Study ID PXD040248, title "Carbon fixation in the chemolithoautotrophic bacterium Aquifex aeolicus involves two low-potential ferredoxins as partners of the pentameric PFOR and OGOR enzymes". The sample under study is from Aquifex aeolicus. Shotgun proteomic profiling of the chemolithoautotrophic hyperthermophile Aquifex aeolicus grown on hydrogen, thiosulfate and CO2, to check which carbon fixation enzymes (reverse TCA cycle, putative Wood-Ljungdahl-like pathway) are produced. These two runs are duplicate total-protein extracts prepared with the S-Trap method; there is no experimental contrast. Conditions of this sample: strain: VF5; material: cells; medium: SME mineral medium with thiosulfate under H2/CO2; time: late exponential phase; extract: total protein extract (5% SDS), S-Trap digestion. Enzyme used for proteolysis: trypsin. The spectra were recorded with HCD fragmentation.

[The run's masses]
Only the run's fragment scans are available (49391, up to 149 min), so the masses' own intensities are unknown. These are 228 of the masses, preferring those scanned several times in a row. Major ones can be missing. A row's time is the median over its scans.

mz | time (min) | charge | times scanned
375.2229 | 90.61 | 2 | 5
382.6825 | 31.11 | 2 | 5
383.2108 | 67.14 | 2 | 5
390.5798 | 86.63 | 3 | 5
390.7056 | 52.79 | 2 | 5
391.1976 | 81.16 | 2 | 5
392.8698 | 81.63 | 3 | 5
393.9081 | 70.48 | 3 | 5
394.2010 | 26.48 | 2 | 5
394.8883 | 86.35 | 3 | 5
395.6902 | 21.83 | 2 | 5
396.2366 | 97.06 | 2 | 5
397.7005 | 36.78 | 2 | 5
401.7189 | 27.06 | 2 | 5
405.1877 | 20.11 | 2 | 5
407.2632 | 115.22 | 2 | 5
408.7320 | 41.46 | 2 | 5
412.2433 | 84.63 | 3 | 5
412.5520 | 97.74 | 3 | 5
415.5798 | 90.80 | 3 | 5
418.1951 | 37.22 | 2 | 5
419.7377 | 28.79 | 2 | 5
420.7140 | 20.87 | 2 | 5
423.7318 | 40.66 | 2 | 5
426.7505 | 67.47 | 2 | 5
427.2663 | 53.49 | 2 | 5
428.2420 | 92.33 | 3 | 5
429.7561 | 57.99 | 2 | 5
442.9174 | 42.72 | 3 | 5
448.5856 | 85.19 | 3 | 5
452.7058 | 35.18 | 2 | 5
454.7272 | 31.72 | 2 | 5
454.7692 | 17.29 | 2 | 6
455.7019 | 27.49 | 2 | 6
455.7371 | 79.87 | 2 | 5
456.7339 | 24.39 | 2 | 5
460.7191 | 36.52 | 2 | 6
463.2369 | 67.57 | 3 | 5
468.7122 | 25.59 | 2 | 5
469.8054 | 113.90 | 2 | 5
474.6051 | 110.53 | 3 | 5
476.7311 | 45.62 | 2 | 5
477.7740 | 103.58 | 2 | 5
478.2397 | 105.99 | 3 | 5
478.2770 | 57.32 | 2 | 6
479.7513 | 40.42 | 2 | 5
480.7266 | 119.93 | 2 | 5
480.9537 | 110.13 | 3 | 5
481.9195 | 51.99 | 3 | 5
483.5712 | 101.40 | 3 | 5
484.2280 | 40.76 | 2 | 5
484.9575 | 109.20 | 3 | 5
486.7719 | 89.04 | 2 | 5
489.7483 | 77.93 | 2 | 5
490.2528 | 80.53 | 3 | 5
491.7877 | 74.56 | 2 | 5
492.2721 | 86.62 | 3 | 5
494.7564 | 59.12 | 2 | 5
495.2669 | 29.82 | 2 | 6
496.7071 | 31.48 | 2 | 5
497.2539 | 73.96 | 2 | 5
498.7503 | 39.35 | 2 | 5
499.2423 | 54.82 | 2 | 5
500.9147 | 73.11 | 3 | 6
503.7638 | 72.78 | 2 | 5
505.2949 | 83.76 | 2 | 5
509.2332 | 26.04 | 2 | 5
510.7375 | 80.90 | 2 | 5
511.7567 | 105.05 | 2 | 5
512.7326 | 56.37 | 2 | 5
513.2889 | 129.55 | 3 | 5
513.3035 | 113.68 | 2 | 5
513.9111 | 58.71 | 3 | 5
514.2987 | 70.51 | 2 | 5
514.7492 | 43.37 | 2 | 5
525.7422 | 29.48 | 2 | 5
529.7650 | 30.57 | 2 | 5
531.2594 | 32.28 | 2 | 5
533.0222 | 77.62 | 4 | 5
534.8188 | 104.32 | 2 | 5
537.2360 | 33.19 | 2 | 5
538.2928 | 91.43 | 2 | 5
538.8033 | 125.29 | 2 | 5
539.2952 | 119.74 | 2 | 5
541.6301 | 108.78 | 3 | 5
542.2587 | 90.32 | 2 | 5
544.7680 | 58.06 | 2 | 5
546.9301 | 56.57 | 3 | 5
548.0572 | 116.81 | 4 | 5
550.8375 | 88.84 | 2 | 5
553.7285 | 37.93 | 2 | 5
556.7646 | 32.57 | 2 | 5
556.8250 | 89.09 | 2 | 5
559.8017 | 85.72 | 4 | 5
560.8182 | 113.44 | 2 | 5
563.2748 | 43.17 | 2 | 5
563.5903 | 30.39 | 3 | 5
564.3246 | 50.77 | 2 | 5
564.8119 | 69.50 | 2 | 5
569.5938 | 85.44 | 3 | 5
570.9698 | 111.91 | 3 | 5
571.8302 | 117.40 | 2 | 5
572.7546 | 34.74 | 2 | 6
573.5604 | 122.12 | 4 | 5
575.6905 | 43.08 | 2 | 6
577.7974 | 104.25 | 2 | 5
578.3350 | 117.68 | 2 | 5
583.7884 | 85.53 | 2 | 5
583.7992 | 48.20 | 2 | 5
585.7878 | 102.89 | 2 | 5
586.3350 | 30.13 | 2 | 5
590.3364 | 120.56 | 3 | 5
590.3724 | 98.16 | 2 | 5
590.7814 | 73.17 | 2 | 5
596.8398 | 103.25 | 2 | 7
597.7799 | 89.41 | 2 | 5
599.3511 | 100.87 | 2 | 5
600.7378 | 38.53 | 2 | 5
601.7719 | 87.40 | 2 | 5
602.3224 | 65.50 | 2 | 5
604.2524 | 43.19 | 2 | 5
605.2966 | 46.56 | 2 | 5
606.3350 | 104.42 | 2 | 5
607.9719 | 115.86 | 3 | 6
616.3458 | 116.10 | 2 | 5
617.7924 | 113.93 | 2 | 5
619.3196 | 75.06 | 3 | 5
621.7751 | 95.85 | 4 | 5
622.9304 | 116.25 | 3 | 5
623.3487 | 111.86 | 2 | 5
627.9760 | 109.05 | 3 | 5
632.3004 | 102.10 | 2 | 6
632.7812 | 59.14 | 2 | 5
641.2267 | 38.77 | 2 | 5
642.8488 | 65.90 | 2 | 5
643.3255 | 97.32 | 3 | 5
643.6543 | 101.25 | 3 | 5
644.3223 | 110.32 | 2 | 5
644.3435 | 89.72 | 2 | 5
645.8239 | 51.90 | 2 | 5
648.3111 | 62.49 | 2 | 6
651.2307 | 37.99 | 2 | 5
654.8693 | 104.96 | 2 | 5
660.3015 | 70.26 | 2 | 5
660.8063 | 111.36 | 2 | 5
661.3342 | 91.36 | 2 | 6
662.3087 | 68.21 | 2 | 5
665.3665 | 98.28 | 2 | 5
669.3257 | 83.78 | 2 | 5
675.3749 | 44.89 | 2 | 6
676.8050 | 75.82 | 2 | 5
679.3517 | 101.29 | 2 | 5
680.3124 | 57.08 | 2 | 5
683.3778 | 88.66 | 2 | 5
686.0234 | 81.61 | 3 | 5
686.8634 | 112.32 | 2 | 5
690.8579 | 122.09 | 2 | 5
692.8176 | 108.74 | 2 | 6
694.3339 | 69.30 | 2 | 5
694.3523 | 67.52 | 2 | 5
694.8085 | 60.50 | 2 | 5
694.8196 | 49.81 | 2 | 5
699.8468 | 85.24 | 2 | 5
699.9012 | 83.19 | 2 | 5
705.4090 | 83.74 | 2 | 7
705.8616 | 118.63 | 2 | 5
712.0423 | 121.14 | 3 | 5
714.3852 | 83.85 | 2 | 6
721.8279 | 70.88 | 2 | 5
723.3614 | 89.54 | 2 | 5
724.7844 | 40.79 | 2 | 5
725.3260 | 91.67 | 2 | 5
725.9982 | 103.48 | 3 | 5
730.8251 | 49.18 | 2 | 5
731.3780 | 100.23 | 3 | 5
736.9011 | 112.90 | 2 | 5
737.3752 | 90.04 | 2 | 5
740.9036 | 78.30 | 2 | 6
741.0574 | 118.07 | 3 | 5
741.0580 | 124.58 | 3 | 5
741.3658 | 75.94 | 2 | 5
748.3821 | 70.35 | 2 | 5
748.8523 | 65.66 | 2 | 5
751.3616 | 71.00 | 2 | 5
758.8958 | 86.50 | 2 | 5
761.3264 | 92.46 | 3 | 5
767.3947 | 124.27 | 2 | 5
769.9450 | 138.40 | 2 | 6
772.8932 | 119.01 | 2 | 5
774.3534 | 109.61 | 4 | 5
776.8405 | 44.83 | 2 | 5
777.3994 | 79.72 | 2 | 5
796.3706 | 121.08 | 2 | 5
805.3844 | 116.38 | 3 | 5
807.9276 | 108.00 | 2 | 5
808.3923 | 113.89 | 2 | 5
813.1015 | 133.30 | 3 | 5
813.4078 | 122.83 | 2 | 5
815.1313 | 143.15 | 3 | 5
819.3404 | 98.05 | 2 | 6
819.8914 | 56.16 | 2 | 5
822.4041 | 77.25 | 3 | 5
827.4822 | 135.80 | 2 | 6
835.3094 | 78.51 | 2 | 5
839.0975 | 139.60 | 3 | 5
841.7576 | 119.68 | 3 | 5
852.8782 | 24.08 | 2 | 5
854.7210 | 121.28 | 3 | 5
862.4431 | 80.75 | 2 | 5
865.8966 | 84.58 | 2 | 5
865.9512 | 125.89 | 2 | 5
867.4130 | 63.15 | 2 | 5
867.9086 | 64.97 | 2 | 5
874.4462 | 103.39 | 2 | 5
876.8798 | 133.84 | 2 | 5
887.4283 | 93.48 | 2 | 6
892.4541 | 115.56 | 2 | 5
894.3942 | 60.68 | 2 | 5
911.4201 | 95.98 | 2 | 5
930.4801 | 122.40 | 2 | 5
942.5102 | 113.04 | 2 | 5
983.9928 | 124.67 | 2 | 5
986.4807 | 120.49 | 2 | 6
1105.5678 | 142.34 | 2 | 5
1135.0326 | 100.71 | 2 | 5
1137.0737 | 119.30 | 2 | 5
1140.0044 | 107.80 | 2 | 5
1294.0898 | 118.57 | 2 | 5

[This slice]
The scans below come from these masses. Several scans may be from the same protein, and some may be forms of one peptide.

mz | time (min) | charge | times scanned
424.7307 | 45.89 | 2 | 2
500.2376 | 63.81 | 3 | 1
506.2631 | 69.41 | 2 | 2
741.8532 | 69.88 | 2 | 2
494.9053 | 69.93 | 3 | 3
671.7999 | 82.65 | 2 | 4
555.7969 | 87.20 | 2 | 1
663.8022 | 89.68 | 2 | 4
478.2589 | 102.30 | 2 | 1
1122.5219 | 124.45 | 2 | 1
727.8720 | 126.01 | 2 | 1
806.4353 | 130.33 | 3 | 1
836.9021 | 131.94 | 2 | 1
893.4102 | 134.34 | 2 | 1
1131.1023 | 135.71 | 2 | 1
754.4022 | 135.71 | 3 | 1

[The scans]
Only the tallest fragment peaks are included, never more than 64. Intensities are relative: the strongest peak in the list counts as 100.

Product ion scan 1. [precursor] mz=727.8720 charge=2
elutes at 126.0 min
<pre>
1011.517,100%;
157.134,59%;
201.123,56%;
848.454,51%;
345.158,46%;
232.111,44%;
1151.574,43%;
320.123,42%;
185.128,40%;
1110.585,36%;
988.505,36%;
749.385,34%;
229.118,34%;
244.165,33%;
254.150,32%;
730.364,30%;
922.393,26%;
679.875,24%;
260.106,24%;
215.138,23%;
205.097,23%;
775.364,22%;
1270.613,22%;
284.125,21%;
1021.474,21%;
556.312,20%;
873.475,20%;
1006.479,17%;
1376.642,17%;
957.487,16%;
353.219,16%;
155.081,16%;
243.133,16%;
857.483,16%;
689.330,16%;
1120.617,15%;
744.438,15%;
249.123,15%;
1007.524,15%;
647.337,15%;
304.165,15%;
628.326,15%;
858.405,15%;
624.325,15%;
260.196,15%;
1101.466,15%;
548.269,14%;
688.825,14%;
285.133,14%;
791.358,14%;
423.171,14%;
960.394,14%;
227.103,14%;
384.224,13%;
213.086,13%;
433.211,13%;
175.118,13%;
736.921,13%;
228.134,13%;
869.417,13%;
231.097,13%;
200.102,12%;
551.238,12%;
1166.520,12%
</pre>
Sequences that fit:
* ALC(cam)VYVC(cam)SELLK, near certain
Source protein: Ferredoxin oxidoreductase 1 subunit ForD (forD1, O67251)
Peaks accounted for: 157.13 a(2) | 185.13 b(2) | 260.20 y(2) | 345.16 b(3) | 423.17 int. C(cam)VY | 749.39 y(6) | 848.45 y(7) | 1011.52 y(8) | 1110.59 y(9) | 1270.61 y(10)

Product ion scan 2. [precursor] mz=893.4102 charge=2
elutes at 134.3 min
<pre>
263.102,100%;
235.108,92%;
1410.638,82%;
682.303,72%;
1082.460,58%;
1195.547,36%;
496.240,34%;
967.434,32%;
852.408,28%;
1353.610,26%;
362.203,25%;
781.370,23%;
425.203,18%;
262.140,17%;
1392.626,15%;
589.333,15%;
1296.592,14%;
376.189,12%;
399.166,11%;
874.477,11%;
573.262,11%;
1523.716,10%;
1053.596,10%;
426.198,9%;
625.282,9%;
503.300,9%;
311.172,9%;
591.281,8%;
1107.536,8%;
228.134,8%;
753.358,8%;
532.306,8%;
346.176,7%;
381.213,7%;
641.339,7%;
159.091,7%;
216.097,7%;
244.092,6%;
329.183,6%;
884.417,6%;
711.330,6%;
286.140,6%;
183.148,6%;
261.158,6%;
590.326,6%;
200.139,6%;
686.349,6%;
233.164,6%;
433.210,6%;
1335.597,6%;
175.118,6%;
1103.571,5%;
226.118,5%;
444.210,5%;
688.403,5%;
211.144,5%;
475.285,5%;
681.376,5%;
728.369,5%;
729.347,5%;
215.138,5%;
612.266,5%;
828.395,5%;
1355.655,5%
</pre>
Sequences that fit:
* DFLGGTLDDAVGEAYDK, near certain
Source protein: tRNA N6-adenosine threonylcarbamoyltransferase (tsaD, O66986)
Peaks accounted for: 215.14 int. TL | 216.10 int. GGT | 228.13 int. LGG | 233.16 int. FL-CO | 235.11 a(2) | 261.16 int. FL | 262.14 y(2) | 263.10 b(2) | 286.14 int. DAV | 329.18 int. LGGT | 376.19 b(3) | 425.20 y(3) | 433.21 b(4) | 496.24 y(4) | 573.26 b(6)-H2O | 591.28 b(6) | 625.28 y(5) | 682.30 y(6) | 686.35 b(7)-H2O | 753.36 y(15)-H2O²⁺ | 781.37 y(7) | 852.41 y(8) | 967.43 y(9) | 1082.46 y(10) | 1195.55 y(11) | 1296.59 y(12) | 1335.60 y(13)-H2O | 1353.61 y(13) | 1392.63 y(14)-H2O | 1410.64 y(14) | 1523.72 y(15)

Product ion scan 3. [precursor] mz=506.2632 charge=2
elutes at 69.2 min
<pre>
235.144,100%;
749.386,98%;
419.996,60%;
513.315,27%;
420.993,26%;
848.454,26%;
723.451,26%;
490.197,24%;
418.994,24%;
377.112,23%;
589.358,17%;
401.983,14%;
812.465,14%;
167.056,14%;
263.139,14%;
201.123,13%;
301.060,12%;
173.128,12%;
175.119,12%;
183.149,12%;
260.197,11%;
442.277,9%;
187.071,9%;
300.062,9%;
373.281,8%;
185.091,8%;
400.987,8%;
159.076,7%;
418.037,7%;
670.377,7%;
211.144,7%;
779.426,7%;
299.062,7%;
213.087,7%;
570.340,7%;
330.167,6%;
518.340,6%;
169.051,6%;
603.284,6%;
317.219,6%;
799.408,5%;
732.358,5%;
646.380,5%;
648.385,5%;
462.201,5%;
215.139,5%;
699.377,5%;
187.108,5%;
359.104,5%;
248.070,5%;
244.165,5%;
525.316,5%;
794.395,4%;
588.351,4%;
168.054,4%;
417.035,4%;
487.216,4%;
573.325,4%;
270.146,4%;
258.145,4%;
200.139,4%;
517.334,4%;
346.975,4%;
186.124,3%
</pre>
Compared with scan 1, this peptide measures about 443.22 Da lighter. Recurring here: that scan's y(2), y(6) and y(7).
Sequences that fit:
* YVC(cam)SELLK, near certain
Source protein: Ferredoxin oxidoreductase 1 subunit ForD (forD1, O67251)
Peaks accounted for: 235.14 a(2) | 260.20 y(2) | 263.14 b(2) | 330.17 int. SEL | 359.10 int. C(cam)SE-H2O | 373.28 y(3) | 377.11 int. C(cam)SE | 490.20 int. C(cam)SEL | 589.36 y(5) | 732.36 y(6)-NH3 | 749.39 y(6) | 848.45 y(7)

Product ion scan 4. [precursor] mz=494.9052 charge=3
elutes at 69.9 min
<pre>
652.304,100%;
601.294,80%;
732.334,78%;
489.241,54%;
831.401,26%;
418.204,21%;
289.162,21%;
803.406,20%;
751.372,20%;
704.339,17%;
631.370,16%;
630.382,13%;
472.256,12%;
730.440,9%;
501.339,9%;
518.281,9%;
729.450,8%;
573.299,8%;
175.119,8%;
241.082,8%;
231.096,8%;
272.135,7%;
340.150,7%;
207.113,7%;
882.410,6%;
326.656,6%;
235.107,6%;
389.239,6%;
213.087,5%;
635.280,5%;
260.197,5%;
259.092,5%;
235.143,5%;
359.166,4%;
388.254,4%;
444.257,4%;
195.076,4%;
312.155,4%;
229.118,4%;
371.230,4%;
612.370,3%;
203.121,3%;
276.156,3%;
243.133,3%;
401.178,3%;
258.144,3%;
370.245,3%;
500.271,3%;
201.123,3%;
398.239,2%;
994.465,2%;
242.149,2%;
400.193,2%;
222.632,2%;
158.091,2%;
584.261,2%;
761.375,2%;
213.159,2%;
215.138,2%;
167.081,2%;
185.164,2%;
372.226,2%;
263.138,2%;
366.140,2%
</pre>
Sequences that fit:
* RDSIEMVYAENR, near certain
Source protein: Ferredoxin oxidoreductase 1 subunit ForD (forD1, O67251)
Peaks accounted for: 158.09 y(1)-NH3 | 175.12 y(1) | 201.12 int. SI | 207.11 int. YA-CO | 215.14 int. IE-CO | 235.11 int. YA | 235.14 int. VY-CO | 243.13 int. IE | 263.14 int. VY | 272.14 b(2) | 289.16 y(2) | 326.66 y(5)²⁺ | 359.17 b(3) | 400.19 y(3)-H2O | 401.18 y(3)-NH3 | 418.20 y(3) | 444.26 a(4) | 472.26 b(4) | 489.24 y(4) | 573.30 a(5) | 584.26 b(5)-NH3 | 601.29 b(5) | 635.28 y(5)-NH3 | 652.30 y(5) | 704.34 a(6) | 732.33 b(6) | 751.37 y(6) | 803.41 a(7) | 831.40 b(7) | 882.41 y(7) | 994.47 b(8)

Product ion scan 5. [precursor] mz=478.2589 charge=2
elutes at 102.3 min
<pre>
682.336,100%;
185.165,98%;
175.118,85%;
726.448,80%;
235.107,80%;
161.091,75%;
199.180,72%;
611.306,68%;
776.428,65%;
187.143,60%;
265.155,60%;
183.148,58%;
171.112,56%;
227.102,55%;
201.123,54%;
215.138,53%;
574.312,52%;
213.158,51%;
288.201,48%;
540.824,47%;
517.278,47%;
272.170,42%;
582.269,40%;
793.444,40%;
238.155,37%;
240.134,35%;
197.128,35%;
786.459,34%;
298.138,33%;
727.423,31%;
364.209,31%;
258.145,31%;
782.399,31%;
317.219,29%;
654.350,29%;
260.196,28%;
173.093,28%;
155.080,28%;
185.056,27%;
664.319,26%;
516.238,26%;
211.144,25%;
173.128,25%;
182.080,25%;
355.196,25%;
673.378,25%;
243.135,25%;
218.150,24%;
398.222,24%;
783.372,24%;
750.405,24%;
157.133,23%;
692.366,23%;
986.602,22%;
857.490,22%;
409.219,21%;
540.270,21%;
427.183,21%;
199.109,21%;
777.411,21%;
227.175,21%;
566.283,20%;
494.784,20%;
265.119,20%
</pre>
Sequences that fit: unknown

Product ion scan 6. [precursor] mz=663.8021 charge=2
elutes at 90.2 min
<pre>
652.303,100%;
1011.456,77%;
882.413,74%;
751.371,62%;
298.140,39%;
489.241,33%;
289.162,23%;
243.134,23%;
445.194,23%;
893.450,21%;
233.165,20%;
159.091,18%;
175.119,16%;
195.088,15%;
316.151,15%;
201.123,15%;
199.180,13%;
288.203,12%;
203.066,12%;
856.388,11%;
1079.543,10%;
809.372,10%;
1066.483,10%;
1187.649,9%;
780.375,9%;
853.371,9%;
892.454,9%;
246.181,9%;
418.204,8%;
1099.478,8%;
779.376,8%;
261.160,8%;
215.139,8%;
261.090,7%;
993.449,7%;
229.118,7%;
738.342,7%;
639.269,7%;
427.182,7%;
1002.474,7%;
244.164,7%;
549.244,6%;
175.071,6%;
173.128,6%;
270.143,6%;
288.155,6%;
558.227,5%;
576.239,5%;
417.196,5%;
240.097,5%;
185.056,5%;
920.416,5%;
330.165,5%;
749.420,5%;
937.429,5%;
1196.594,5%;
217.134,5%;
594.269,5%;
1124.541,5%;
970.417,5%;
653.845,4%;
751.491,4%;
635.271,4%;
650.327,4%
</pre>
Against scan 4, the neutral mass is about 156.10 Da lighter. Recurring here: that scan's y(1), y(2), y(3), y(4), y(5), y(6) and y(7). Shifted by that mass: scan 4's b(3) to 203.07 (b(2) here), b(4) to 316.15 (b(3) here), b(5) to 445.19 (b(4) here), b(6) to 576.24 (b(5) here).
Sequences that fit:
* DSIEMVYAENR, near certain
Source protein: Ferredoxin oxidoreductase 1 subunit ForD (forD1, O67251)
Peaks accounted for: 173.13 int. SI-CO | 175.07 a(2) | 175.12 y(1) | 185.06 b(2)-H2O | 201.12 int. SI | 203.07 b(2) | 215.14 int. IE-CO | 243.13 int. IE | 261.09 int. EM | 288.16 a(3) | 289.16 y(2) | 298.14 b(3)-H2O | 316.15 b(3) | 330.17 int. SIE | 417.20 a(4) | 418.20 y(3) | 427.18 b(4)-H2O | 445.19 b(4) | 489.24 y(4) | 558.23 b(5)-H2O | 576.24 b(5) | 652.30 y(5) | 751.37 y(6) | 882.41 y(7) | 993.45 y(8)-H2O | 1011.46 y(8) | 1124.54 y(9)

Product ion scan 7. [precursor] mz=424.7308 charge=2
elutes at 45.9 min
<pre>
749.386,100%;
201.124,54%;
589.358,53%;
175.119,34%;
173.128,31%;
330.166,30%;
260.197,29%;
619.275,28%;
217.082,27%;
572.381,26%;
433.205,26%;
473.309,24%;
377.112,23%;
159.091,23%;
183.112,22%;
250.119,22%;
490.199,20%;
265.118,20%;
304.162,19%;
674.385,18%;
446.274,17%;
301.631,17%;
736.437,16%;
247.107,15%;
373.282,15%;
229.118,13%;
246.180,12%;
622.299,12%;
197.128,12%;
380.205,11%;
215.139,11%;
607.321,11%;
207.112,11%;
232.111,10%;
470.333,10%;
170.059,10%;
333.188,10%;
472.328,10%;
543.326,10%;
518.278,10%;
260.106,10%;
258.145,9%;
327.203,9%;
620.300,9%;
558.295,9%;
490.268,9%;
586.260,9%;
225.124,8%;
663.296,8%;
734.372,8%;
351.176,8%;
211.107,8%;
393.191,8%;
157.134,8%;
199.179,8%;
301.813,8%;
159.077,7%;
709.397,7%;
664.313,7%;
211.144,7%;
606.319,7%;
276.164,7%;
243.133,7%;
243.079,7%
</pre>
Compared with scan 3, the neutral mass is about 163.06 Da lighter. Shared peaks include that scan's y(2), y(3), y(5) and y(6).
Sequences that fit:
* VC(cam)SELLK, very likely
Source protein: Ferredoxin oxidoreductase 1 subunit ForD (forD1, O67251)
Peaks accounted for: 232.11 a(2) | 260.11 b(2) | 260.20 y(2) | 330.17 int. SEL | 373.28 y(3) | 377.11 int. C(cam)SE | 490.20 int. C(cam)SEL | 589.36 y(5) | 749.39 y(6)

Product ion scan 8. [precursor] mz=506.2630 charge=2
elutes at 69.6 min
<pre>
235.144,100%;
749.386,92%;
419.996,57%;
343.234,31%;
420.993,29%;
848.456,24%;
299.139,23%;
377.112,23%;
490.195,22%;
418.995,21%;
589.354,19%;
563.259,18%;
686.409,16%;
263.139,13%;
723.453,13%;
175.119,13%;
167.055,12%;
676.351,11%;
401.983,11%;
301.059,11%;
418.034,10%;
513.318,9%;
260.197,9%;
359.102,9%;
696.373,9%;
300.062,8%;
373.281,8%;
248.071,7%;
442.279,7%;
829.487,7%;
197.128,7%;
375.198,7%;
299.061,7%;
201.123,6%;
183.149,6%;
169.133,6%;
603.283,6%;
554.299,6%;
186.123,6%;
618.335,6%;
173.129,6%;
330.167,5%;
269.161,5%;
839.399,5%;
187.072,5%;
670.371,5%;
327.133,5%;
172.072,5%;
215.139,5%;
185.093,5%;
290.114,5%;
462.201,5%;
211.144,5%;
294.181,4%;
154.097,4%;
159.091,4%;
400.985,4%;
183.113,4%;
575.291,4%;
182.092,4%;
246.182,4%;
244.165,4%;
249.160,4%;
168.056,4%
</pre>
The same precursor as scan 3 and at about the same time. The peaks in common include that scan's b(2), y(2), y(3), y(5), y(6) and y(7).
Sequences that fit:
* YVC(cam)SELLK, near certain
Source protein: Ferredoxin oxidoreductase 1 subunit ForD (forD1, O67251)
Peaks accounted for: 235.14 a(2) | 260.20 y(2) | 263.14 b(2) | 330.17 int. SEL | 359.10 int. C(cam)SE-H2O | 373.28 y(3) | 375.20 y(6)²⁺ | 377.11 int. C(cam)SE | 490.20 int. C(cam)SEL | 589.35 y(5) | 749.39 y(6) | 848.46 y(7)

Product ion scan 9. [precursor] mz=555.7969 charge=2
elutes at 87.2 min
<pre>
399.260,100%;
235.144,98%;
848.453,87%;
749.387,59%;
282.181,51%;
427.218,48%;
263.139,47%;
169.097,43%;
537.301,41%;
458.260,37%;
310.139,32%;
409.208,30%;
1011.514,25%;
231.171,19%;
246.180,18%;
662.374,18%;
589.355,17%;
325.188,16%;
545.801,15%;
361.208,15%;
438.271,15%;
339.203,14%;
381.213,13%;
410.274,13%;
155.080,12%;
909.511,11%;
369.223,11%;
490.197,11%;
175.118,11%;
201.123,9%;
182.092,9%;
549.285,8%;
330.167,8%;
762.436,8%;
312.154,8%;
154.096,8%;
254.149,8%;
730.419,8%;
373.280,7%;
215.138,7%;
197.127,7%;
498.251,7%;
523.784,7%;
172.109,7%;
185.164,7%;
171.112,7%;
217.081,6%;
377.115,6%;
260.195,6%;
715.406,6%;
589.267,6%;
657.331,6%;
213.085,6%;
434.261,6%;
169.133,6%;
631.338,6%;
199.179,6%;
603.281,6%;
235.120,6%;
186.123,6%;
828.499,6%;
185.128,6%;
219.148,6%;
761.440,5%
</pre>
Against scan 3, this peptide measures about 99.07 Da heavier. Shared peaks include that scan's y(2), y(3), y(5), y(6) and y(7).
Sequences that fit:
* VYVC(cam)SELLK, near certain
Source protein: Ferredoxin oxidoreductase 1 subunit ForD (forD1, O67251)
Peaks accounted for: 235.14 a(2) | 260.20 y(2) | 263.14 b(2) | 312.15 int. SEL-H2O | 330.17 int. SEL | 373.28 y(3) | 377.12 int. C(cam)SE | 490.20 int. C(cam)SEL | 589.36 y(5) | 749.39 y(6) | 848.45 y(7) | 1011.51 y(8)

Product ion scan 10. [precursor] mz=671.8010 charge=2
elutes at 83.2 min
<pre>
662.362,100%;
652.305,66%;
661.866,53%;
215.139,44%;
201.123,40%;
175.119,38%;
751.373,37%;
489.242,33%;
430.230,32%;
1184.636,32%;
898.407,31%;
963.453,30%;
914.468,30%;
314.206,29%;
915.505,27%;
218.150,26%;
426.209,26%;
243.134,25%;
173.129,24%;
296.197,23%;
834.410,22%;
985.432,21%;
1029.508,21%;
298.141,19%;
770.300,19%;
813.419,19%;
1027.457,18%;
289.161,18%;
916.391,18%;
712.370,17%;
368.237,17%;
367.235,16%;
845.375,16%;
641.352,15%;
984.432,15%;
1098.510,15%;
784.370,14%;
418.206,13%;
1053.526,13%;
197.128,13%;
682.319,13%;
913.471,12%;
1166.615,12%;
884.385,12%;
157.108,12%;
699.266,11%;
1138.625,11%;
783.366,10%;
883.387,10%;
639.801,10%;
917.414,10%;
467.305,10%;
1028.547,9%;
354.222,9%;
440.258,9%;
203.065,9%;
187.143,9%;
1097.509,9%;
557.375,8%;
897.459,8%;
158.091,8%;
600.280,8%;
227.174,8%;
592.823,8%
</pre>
Against scan 6, the neutral mass is about 16.00 Da heavier. Shared peaks include that scan's b(2), y(1), y(2), y(3), y(4), y(5) and y(6). Shifted by that mass: that scan's y(7) to 898.41, y(8) to 1027.46.
Sequences that fit:
* DSIEM(ox)VYAENR, near certain
Source protein: Ferredoxin oxidoreductase 1 subunit ForD (forD1, O67251)
Peaks accounted for: 157.11 y(1)-H2O | 158.09 y(1)-NH3 | 175.12 y(1) | 203.07 b(2) | 289.16 y(2) | 298.14 b(3)-H2O | 418.21 y(3) | 489.24 y(4) | 639.80 precursor-CH4SO²⁺ | 652.31 y(5) | 751.37 y(6) | 834.41 y(7)-CH4SO | 898.41 y(7) | 963.45 y(8)-CH4SO | 1027.46 y(8)

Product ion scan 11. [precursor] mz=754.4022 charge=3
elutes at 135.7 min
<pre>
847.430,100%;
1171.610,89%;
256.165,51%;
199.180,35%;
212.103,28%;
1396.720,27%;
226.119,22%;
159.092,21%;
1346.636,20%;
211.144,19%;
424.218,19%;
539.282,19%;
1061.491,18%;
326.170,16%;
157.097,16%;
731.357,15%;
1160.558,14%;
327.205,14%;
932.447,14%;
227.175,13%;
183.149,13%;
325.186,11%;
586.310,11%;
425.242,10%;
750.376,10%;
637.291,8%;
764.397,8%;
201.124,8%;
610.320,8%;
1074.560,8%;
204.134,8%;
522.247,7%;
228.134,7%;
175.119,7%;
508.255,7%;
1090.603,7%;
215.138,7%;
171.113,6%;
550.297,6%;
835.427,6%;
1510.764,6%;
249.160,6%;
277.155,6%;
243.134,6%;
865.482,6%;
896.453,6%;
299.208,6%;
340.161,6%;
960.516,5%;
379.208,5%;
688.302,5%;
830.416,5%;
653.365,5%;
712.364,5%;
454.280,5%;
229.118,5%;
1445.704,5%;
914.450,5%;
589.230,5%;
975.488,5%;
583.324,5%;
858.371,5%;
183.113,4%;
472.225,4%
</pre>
Sequences that fit:
* GVVAPLDVNPQPNIPLEEFGR, near certain
Source protein: tRNA N6-adenosine threonylcarbamoyltransferase (tsaD, O66986)
Peaks accounted for: 157.10 b(2) | 171.11 int. VA | 175.12 y(1) | 183.15 int. PL-CO | 201.12 int. LD-CO | 211.14 int. PL | 212.10 int. NP | 215.14 int. LE-CO | 226.12 int. PQ | 228.13 int. NI | 229.12 int. LD | 243.13 int. LE | 256.17 b(3) | 299.21 a(4) | 325.19 int. PNI | 326.17 int. PLD | 327.21 b(4) | 340.16 int. NPQ | 379.21 y(3) | 424.22 y(7)²⁺ | 425.24 int. PLDV | 508.26 y(4) | 539.28 int. PLDVN | 550.30 int. PQPNI | 586.31 y(10)²⁺ | 637.29 y(5) | 750.38 y(6) | 847.43 y(7) | 865.48 b(9) | 960.52 y(8) | 1074.56 y(9) | 1171.61 y(10) | 1396.72 y(12) | 1510.76 y(13)
Likely co-fragmented peptide: LLTDGEWVWVEGYEEHIGK, 3+, precursor 754.04. Ions: 204.13 y(2) | 227.18 b(2) | 454.28 y(4) | 712.36 y(6) | 932.45 y(8) | 1061.49 y(9) | 1160.56 y(10) | 1346.64 y(11) | 1445.70 y(12)

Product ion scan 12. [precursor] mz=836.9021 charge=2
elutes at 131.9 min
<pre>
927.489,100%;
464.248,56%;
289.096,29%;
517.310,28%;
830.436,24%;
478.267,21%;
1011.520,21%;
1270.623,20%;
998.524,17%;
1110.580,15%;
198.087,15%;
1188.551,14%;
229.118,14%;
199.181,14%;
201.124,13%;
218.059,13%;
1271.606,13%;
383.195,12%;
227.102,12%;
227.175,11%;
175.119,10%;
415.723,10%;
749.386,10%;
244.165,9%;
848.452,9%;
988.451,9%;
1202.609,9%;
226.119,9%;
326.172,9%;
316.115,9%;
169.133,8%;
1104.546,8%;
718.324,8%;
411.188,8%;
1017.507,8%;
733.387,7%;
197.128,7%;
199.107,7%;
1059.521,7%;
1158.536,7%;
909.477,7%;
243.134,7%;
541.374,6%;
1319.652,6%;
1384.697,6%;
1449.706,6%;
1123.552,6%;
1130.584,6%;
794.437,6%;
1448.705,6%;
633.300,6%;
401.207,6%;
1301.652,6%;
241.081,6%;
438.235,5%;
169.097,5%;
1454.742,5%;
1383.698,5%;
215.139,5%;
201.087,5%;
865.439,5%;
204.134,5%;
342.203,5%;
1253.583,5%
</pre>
Sequences that fit:
* GC(cam)ALC(cam)VYVC(cam)SELLK picked at isotope +1, near certain
Source protein: Ferredoxin oxidoreductase 1 subunit ForD (forD1, O67251)
Peaks accounted for: 218.06 b(2) | 289.10 b(3) | 415.72 y(7)-H2O²⁺ | 749.39 y(6) | 830.44 y(7)-H2O | 848.45 y(7) | 1011.52 y(8) | 1110.58 y(9) | 1253.58 y(10)-NH3 | 1270.62 y(10) | 1383.70 y(11) | 1384.70 y(11) M+1 | 1454.74 y(12)

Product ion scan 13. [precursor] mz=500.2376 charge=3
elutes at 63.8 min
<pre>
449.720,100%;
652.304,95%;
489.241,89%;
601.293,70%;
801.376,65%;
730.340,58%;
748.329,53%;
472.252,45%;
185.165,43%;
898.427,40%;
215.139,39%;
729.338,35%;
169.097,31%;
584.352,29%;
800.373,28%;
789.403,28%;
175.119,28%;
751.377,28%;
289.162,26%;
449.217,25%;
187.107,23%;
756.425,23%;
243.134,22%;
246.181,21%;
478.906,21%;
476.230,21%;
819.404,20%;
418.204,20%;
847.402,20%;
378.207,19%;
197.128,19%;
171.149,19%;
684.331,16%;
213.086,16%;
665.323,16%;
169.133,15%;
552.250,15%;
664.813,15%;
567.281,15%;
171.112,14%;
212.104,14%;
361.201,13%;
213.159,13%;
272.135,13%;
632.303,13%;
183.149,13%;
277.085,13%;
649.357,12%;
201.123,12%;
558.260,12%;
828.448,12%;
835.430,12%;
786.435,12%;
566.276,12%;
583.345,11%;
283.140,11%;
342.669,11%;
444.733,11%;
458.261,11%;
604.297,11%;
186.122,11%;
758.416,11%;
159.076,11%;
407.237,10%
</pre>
Compared with scan 4, the neutral mass is about 16.00 Da heavier. Recurring here: scan 4's b(4), b(5), y(1), y(2), y(3), y(4), y(5) and y(6). Shifted by that mass: scan 4's b(6) to 748.33, b(7) to 847.40.
Sequences that fit:
* RDSIEM(ox)VYAENR, near certain
Source protein: Ferredoxin oxidoreductase 1 subunit ForD (forD1, O67251)
Peaks accounted for: 175.12 y(1) | 272.14 b(2) | 289.16 y(2) | 418.20 y(3) | 472.25 b(4) | 478.91 precursor-CH4SO³⁺ | 489.24 y(4) | 601.29 b(5) | 652.30 y(5) | 684.33 b(6)-CH4SO | 748.33 b(6) | 751.38 y(6) | 819.40 a(7) | 847.40 b(7)

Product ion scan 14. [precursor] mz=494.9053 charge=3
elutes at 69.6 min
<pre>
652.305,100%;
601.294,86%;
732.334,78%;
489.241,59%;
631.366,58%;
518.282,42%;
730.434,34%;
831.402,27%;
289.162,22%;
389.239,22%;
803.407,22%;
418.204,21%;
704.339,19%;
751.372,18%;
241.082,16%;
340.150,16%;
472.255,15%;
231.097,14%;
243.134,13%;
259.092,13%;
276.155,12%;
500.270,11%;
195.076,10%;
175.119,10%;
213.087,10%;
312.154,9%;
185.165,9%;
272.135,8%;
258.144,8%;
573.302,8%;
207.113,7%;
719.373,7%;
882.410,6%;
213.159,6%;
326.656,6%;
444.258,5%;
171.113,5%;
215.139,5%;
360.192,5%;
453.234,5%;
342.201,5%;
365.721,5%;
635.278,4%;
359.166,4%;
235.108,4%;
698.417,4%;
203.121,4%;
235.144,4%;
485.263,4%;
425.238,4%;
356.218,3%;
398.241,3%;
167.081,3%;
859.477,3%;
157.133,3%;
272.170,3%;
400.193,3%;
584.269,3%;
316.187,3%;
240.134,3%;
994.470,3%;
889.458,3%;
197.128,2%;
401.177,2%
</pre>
The same precursor as scan 4 and at about the same time. The peaks in common include scan 4's y(1), y(2), y(3), y(4), y(5), y(5)²⁺, y(6) and y(7).
Sequences that fit:
* RDSIEMVYAENR, near certain
Source protein: Ferredoxin oxidoreductase 1 subunit ForD (forD1, O67251)
Peaks accounted for: 175.12 y(1) | 207.11 int. YA-CO | 215.14 int. IE-CO | 235.11 int. YA | 243.13 int. IE | 272.14 b(2) | 289.16 y(2) | 326.66 y(5)²⁺ | 359.17 b(3) | 400.19 y(3)-H2O | 401.18 y(3)-NH3 | 418.20 y(3) | 444.26 a(4) | 472.26 b(4) | 489.24 y(4) | 573.30 a(5) | 584.27 b(5)-NH3 | 601.29 b(5) | 635.28 y(5)-NH3 | 652.31 y(5) | 704.34 a(6) | 732.33 b(6) | 751.37 y(6) | 803.41 a(7) | 831.40 b(7) | 882.41 y(7) | 994.47 b(8)

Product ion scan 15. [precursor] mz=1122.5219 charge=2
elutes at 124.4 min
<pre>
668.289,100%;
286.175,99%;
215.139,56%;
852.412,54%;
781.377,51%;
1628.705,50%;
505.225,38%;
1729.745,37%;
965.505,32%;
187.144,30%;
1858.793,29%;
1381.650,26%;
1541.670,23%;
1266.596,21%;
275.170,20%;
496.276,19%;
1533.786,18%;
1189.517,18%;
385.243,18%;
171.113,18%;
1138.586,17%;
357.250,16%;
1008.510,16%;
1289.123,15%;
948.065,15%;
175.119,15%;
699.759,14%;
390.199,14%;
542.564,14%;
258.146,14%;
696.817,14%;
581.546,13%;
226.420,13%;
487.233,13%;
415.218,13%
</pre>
Sequences that fit:
* TLAVETSC(cam)DETALAIYDDQK picked at isotope +1, near certain
Source protein: tRNA N6-adenosine threonylcarbamoyltransferase (tsaD, O66986)
Peaks accounted for: 171.11 int. AV | 187.14 a(2) | 215.14 b(2) | 258.15 y(2)-NH3 | 275.17 y(2) | 286.18 b(3) | 357.25 a(4) | 385.24 b(4) | 390.20 y(3) | 415.22 int. ETAL | 496.28 b(5)-H2O | 505.23 y(4) | 668.29 y(5) | 781.38 y(6) | 852.41 y(7) | 965.51 y(8) | 1189.52 b(11)-H2O | 1381.65 y(12) | 1541.67 y(13) | 1628.71 y(14) | 1729.75 y(15) | 1858.79 y(16)

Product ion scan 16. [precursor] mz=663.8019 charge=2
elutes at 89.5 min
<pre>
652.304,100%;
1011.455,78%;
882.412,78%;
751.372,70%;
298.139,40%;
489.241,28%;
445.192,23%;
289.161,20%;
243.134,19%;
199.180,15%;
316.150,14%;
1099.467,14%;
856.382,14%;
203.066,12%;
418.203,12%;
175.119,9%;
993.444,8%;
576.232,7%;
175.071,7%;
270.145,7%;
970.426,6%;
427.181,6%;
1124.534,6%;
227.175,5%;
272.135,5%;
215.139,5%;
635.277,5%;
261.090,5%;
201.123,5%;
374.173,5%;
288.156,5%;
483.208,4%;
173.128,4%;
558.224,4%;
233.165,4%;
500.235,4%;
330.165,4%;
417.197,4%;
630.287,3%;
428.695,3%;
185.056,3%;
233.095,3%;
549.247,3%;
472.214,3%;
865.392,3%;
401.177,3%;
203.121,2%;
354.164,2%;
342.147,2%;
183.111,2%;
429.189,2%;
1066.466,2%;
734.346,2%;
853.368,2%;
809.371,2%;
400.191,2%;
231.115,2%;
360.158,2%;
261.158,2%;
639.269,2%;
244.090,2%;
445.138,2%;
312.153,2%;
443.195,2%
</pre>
The same precursor as scan 6. Recurring here: scan 6's y(2), y(3), y(4), y(5), y(6), y(7), y(8) and y(9).
Sequences that fit:
* DSIEMVYAENR, near certain
Source protein: Ferredoxin oxidoreductase 1 subunit ForD (forD1, O67251)
Peaks accounted for: 173.13 int. SI-CO | 175.07 a(2) | 175.12 y(1) | 183.11 int. SI-H2O | 185.06 b(2)-H2O | 201.12 int. SI | 203.07 b(2) | 203.12 int. MV-CO | 215.14 int. IE-CO | 231.12 int. MV | 233.10 int. EM-CO | 243.13 int. IE | 244.09 int. EN | 261.09 int. EM | 272.14 y(2)-NH3 | 288.16 a(3) | 289.16 y(2) | 298.14 b(3)-H2O | 312.15 int. SIE-H2O | 316.15 b(3) | 330.17 int. SIE | 342.15 int. EMV-H2O | 360.16 int. EMV | 374.17 int. IEM | 400.19 y(3)-H2O | 401.18 y(3)-NH3 | 417.20 a(4) | 418.20 y(3) | 427.18 b(4)-H2O | 445.19 b(4) | 472.21 y(4)-NH3 | 489.24 y(4) | 558.22 b(5)-H2O | 576.23 b(5) | 635.28 y(5)-NH3 | 652.30 y(5) | 734.35 y(6)-NH3 | 751.37 y(6) | 865.39 y(7)-NH3 | 882.41 y(7) | 993.44 y(8)-H2O | 1011.46 y(8) | 1124.53 y(9)

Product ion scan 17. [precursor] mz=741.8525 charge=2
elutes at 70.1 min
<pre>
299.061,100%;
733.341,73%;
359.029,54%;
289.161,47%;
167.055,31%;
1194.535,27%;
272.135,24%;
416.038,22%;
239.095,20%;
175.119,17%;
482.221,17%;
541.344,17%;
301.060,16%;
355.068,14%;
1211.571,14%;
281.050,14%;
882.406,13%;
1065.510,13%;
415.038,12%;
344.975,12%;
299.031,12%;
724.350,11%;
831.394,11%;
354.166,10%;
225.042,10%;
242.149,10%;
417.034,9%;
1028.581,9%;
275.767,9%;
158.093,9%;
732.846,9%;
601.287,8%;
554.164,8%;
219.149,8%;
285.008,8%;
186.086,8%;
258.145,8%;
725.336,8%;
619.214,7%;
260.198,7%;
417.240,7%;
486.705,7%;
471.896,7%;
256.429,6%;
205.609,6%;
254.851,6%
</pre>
Same neutral mass as scan 4, at another charge and at about the same time. Shared peaks include that scan's b(2), b(5), b(7), y(1), y(2) and y(7).
Sequences that fit:
* RDSIEMVYAENR, near certain
Source protein: Ferredoxin oxidoreductase 1 subunit ForD (forD1, O67251)
Peaks accounted for: 158.09 y(1)-NH3 | 175.12 y(1) | 272.14 b(2) | 289.16 y(2) | 601.29 b(5) | 732.85 precursor-H2O²⁺ | 733.34 precursor-NH3²⁺ | 831.39 b(7) | 882.41 y(7) | 1065.51 b(9) | 1194.54 b(10) | 1211.57 y(10)

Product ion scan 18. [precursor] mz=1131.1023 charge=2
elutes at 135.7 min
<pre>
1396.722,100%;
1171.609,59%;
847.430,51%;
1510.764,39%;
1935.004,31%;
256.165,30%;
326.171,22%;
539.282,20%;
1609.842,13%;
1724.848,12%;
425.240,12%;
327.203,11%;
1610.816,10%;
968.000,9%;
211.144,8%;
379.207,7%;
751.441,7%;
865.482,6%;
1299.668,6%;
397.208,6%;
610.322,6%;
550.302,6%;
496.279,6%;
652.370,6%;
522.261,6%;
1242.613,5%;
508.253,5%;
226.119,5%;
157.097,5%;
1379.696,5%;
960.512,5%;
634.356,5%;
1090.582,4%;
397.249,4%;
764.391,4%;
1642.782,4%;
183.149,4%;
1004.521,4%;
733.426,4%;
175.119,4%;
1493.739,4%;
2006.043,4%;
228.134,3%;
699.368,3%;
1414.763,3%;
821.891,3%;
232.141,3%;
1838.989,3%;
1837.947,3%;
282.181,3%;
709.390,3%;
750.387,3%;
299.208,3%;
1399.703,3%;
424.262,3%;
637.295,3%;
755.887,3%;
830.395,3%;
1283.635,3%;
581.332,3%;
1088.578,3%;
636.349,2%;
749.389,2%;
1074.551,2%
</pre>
Same neutral mass as scan 11, at another charge and at about the same time. The peaks in common include that scan's y(5), y(6), y(7), y(8), y(9), y(10), y(12) and y(13).
Sequences that fit:
* GVVAPLDVNPQPNIPLEEFGR, near certain
Source protein: tRNA N6-adenosine threonylcarbamoyltransferase (tsaD, O66986)
Peaks accounted for: 157.10 b(2) | 175.12 y(1) | 183.15 int. PL-CO | 211.14 int. PL | 226.12 int. PQ | 228.13 int. NI | 232.14 y(2) | 256.17 b(3) | 282.18 int. APL | 299.21 a(4) | 326.17 int. PLD | 327.20 b(4) | 379.21 y(3) | 397.21 int. APLD | 424.26 b(5) | 425.24 int. PLDV | 508.25 y(4) | 539.28 int. PLDVN | 550.30 int. PQPNI | 634.36 b(7)-H2O | 637.30 y(5) | 652.37 b(7) | 733.43 b(8)-H2O | 750.39 y(6) | 751.44 b(8) | 755.89 y(13)²⁺ | 830.40 y(7)-NH3 | 847.43 y(7) | 865.48 b(9) | 960.51 y(8) | 968.00 y(17)²⁺ | 1074.55 y(9) | 1090.58 b(11) | 1171.61 y(10) | 1299.67 y(11) | 1379.70 y(12)-NH3 | 1396.72 y(12) | 1414.76 b(14) | 1493.74 y(13)-NH3 | 1510.76 y(13) | 1609.84 y(14) | 1724.85 y(15) | 1837.95 y(16) | 1935.00 y(17) | 2006.04 y(18)

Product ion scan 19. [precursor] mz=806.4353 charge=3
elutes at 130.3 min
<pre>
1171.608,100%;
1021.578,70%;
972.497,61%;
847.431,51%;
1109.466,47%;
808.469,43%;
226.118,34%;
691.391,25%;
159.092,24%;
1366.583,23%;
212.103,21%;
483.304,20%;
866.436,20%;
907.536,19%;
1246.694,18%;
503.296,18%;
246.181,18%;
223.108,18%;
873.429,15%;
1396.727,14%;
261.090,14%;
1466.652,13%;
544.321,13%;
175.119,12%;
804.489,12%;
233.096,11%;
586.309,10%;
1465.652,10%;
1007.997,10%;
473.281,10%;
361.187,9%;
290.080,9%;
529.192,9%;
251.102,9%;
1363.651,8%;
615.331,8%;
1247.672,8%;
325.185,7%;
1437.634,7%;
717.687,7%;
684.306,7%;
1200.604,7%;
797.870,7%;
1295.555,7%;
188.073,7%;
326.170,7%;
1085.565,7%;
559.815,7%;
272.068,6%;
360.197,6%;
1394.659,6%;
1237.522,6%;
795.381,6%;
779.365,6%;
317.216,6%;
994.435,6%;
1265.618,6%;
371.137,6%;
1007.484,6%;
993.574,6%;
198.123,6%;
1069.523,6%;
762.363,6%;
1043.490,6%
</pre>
Against scan 18, this peptide measures about 156.09 Da heavier. Shared peaks include scan 18's y(1), y(7), y(10) and y(12). Moved by the same mass: that scan's b(4) to 483.30 (b(5) here), b(7) to 808.47 (b(8) here), b(8) to 907.54 (b(9) here), b(9) to 1021.58 (b(10) here), b(11) to 1246.69 (b(12) here).
Sequences that fit:
* RGVVAPLDVNPQPNIPLEEFGR, very likely
Source protein: tRNA N6-adenosine threonylcarbamoyltransferase (tsaD, O66986)
Peaks accounted for: 175.12 y(1) | 198.12 b(4)-NH3²⁺ | 325.19 int. PNI | 326.17 int. PLD | 483.30 b(5) | 559.82 b(11)²⁺ | 586.31 y(10)²⁺ | 615.33 b(12)-NH3²⁺ | 808.47 b(8) | 847.43 y(7) | 907.54 b(9) | 1021.58 b(10) | 1171.61 y(10) | 1246.69 b(12) | 1396.73 y(12)
Likely co-fragmented peptide: RDWPEYFDWAVK, 2+, precursor 806.38. Ions: 246.18 y(2) | 317.22 y(3) | 503.30 y(4) | 684.31 b(5) | 1109.47 b(8) | 1295.56 b(9) | 1366.58 b(10) | 1465.65 b(11)

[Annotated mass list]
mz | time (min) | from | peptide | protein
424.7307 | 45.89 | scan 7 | VC(cam)SELLK | forD1
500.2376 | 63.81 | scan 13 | RDSIEM(ox)VYAENR | forD1
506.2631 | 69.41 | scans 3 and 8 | YVC(cam)SELLK | forD1
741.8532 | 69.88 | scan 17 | RDSIEMVYAENR | forD1
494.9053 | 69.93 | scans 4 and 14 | RDSIEMVYAENR | forD1
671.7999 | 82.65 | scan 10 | DSIEM(ox)VYAENR | forD1
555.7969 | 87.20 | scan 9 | VYVC(cam)SELLK | forD1
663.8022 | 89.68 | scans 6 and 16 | DSIEMVYAENR | forD1
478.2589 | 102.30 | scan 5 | unknown | -
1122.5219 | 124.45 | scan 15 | TLAVETSC(cam)DETALAIYDDQK picked at isotope +1 | tsaD
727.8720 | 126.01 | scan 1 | ALC(cam)VYVC(cam)SELLK | forD1
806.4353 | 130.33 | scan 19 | RGVVAPLDVNPQPNIPLEEFGR | tsaD
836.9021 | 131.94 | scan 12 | GC(cam)ALC(cam)VYVC(cam)SELLK picked at isotope +1 | forD1
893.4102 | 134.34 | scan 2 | DFLGGTLDDAVGEAYDK | tsaD
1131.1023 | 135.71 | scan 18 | GVVAPLDVNPQPNIPLEEFGR | tsaD
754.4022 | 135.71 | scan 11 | GVVAPLDVNPQPNIPLEEFGR | tsaD

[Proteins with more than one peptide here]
- Scans 1, 3, 4, 6, 7, 8, 9, 10, 12, 13, 14, 16 and 17: 7 peptides of Ferredoxin oxidoreductase 1 subunit ForD (forD1, O67251). These scans cover residues 48-73 of its 79 residues.
- Scans 2, 11, 15, 18 and 19: 4 peptides of tRNA N6-adenosine threonylcarbamoyltransferase (tsaD, O66986). These scans cover residues 3-22, 151-167 and 311-332 of its 335 residues.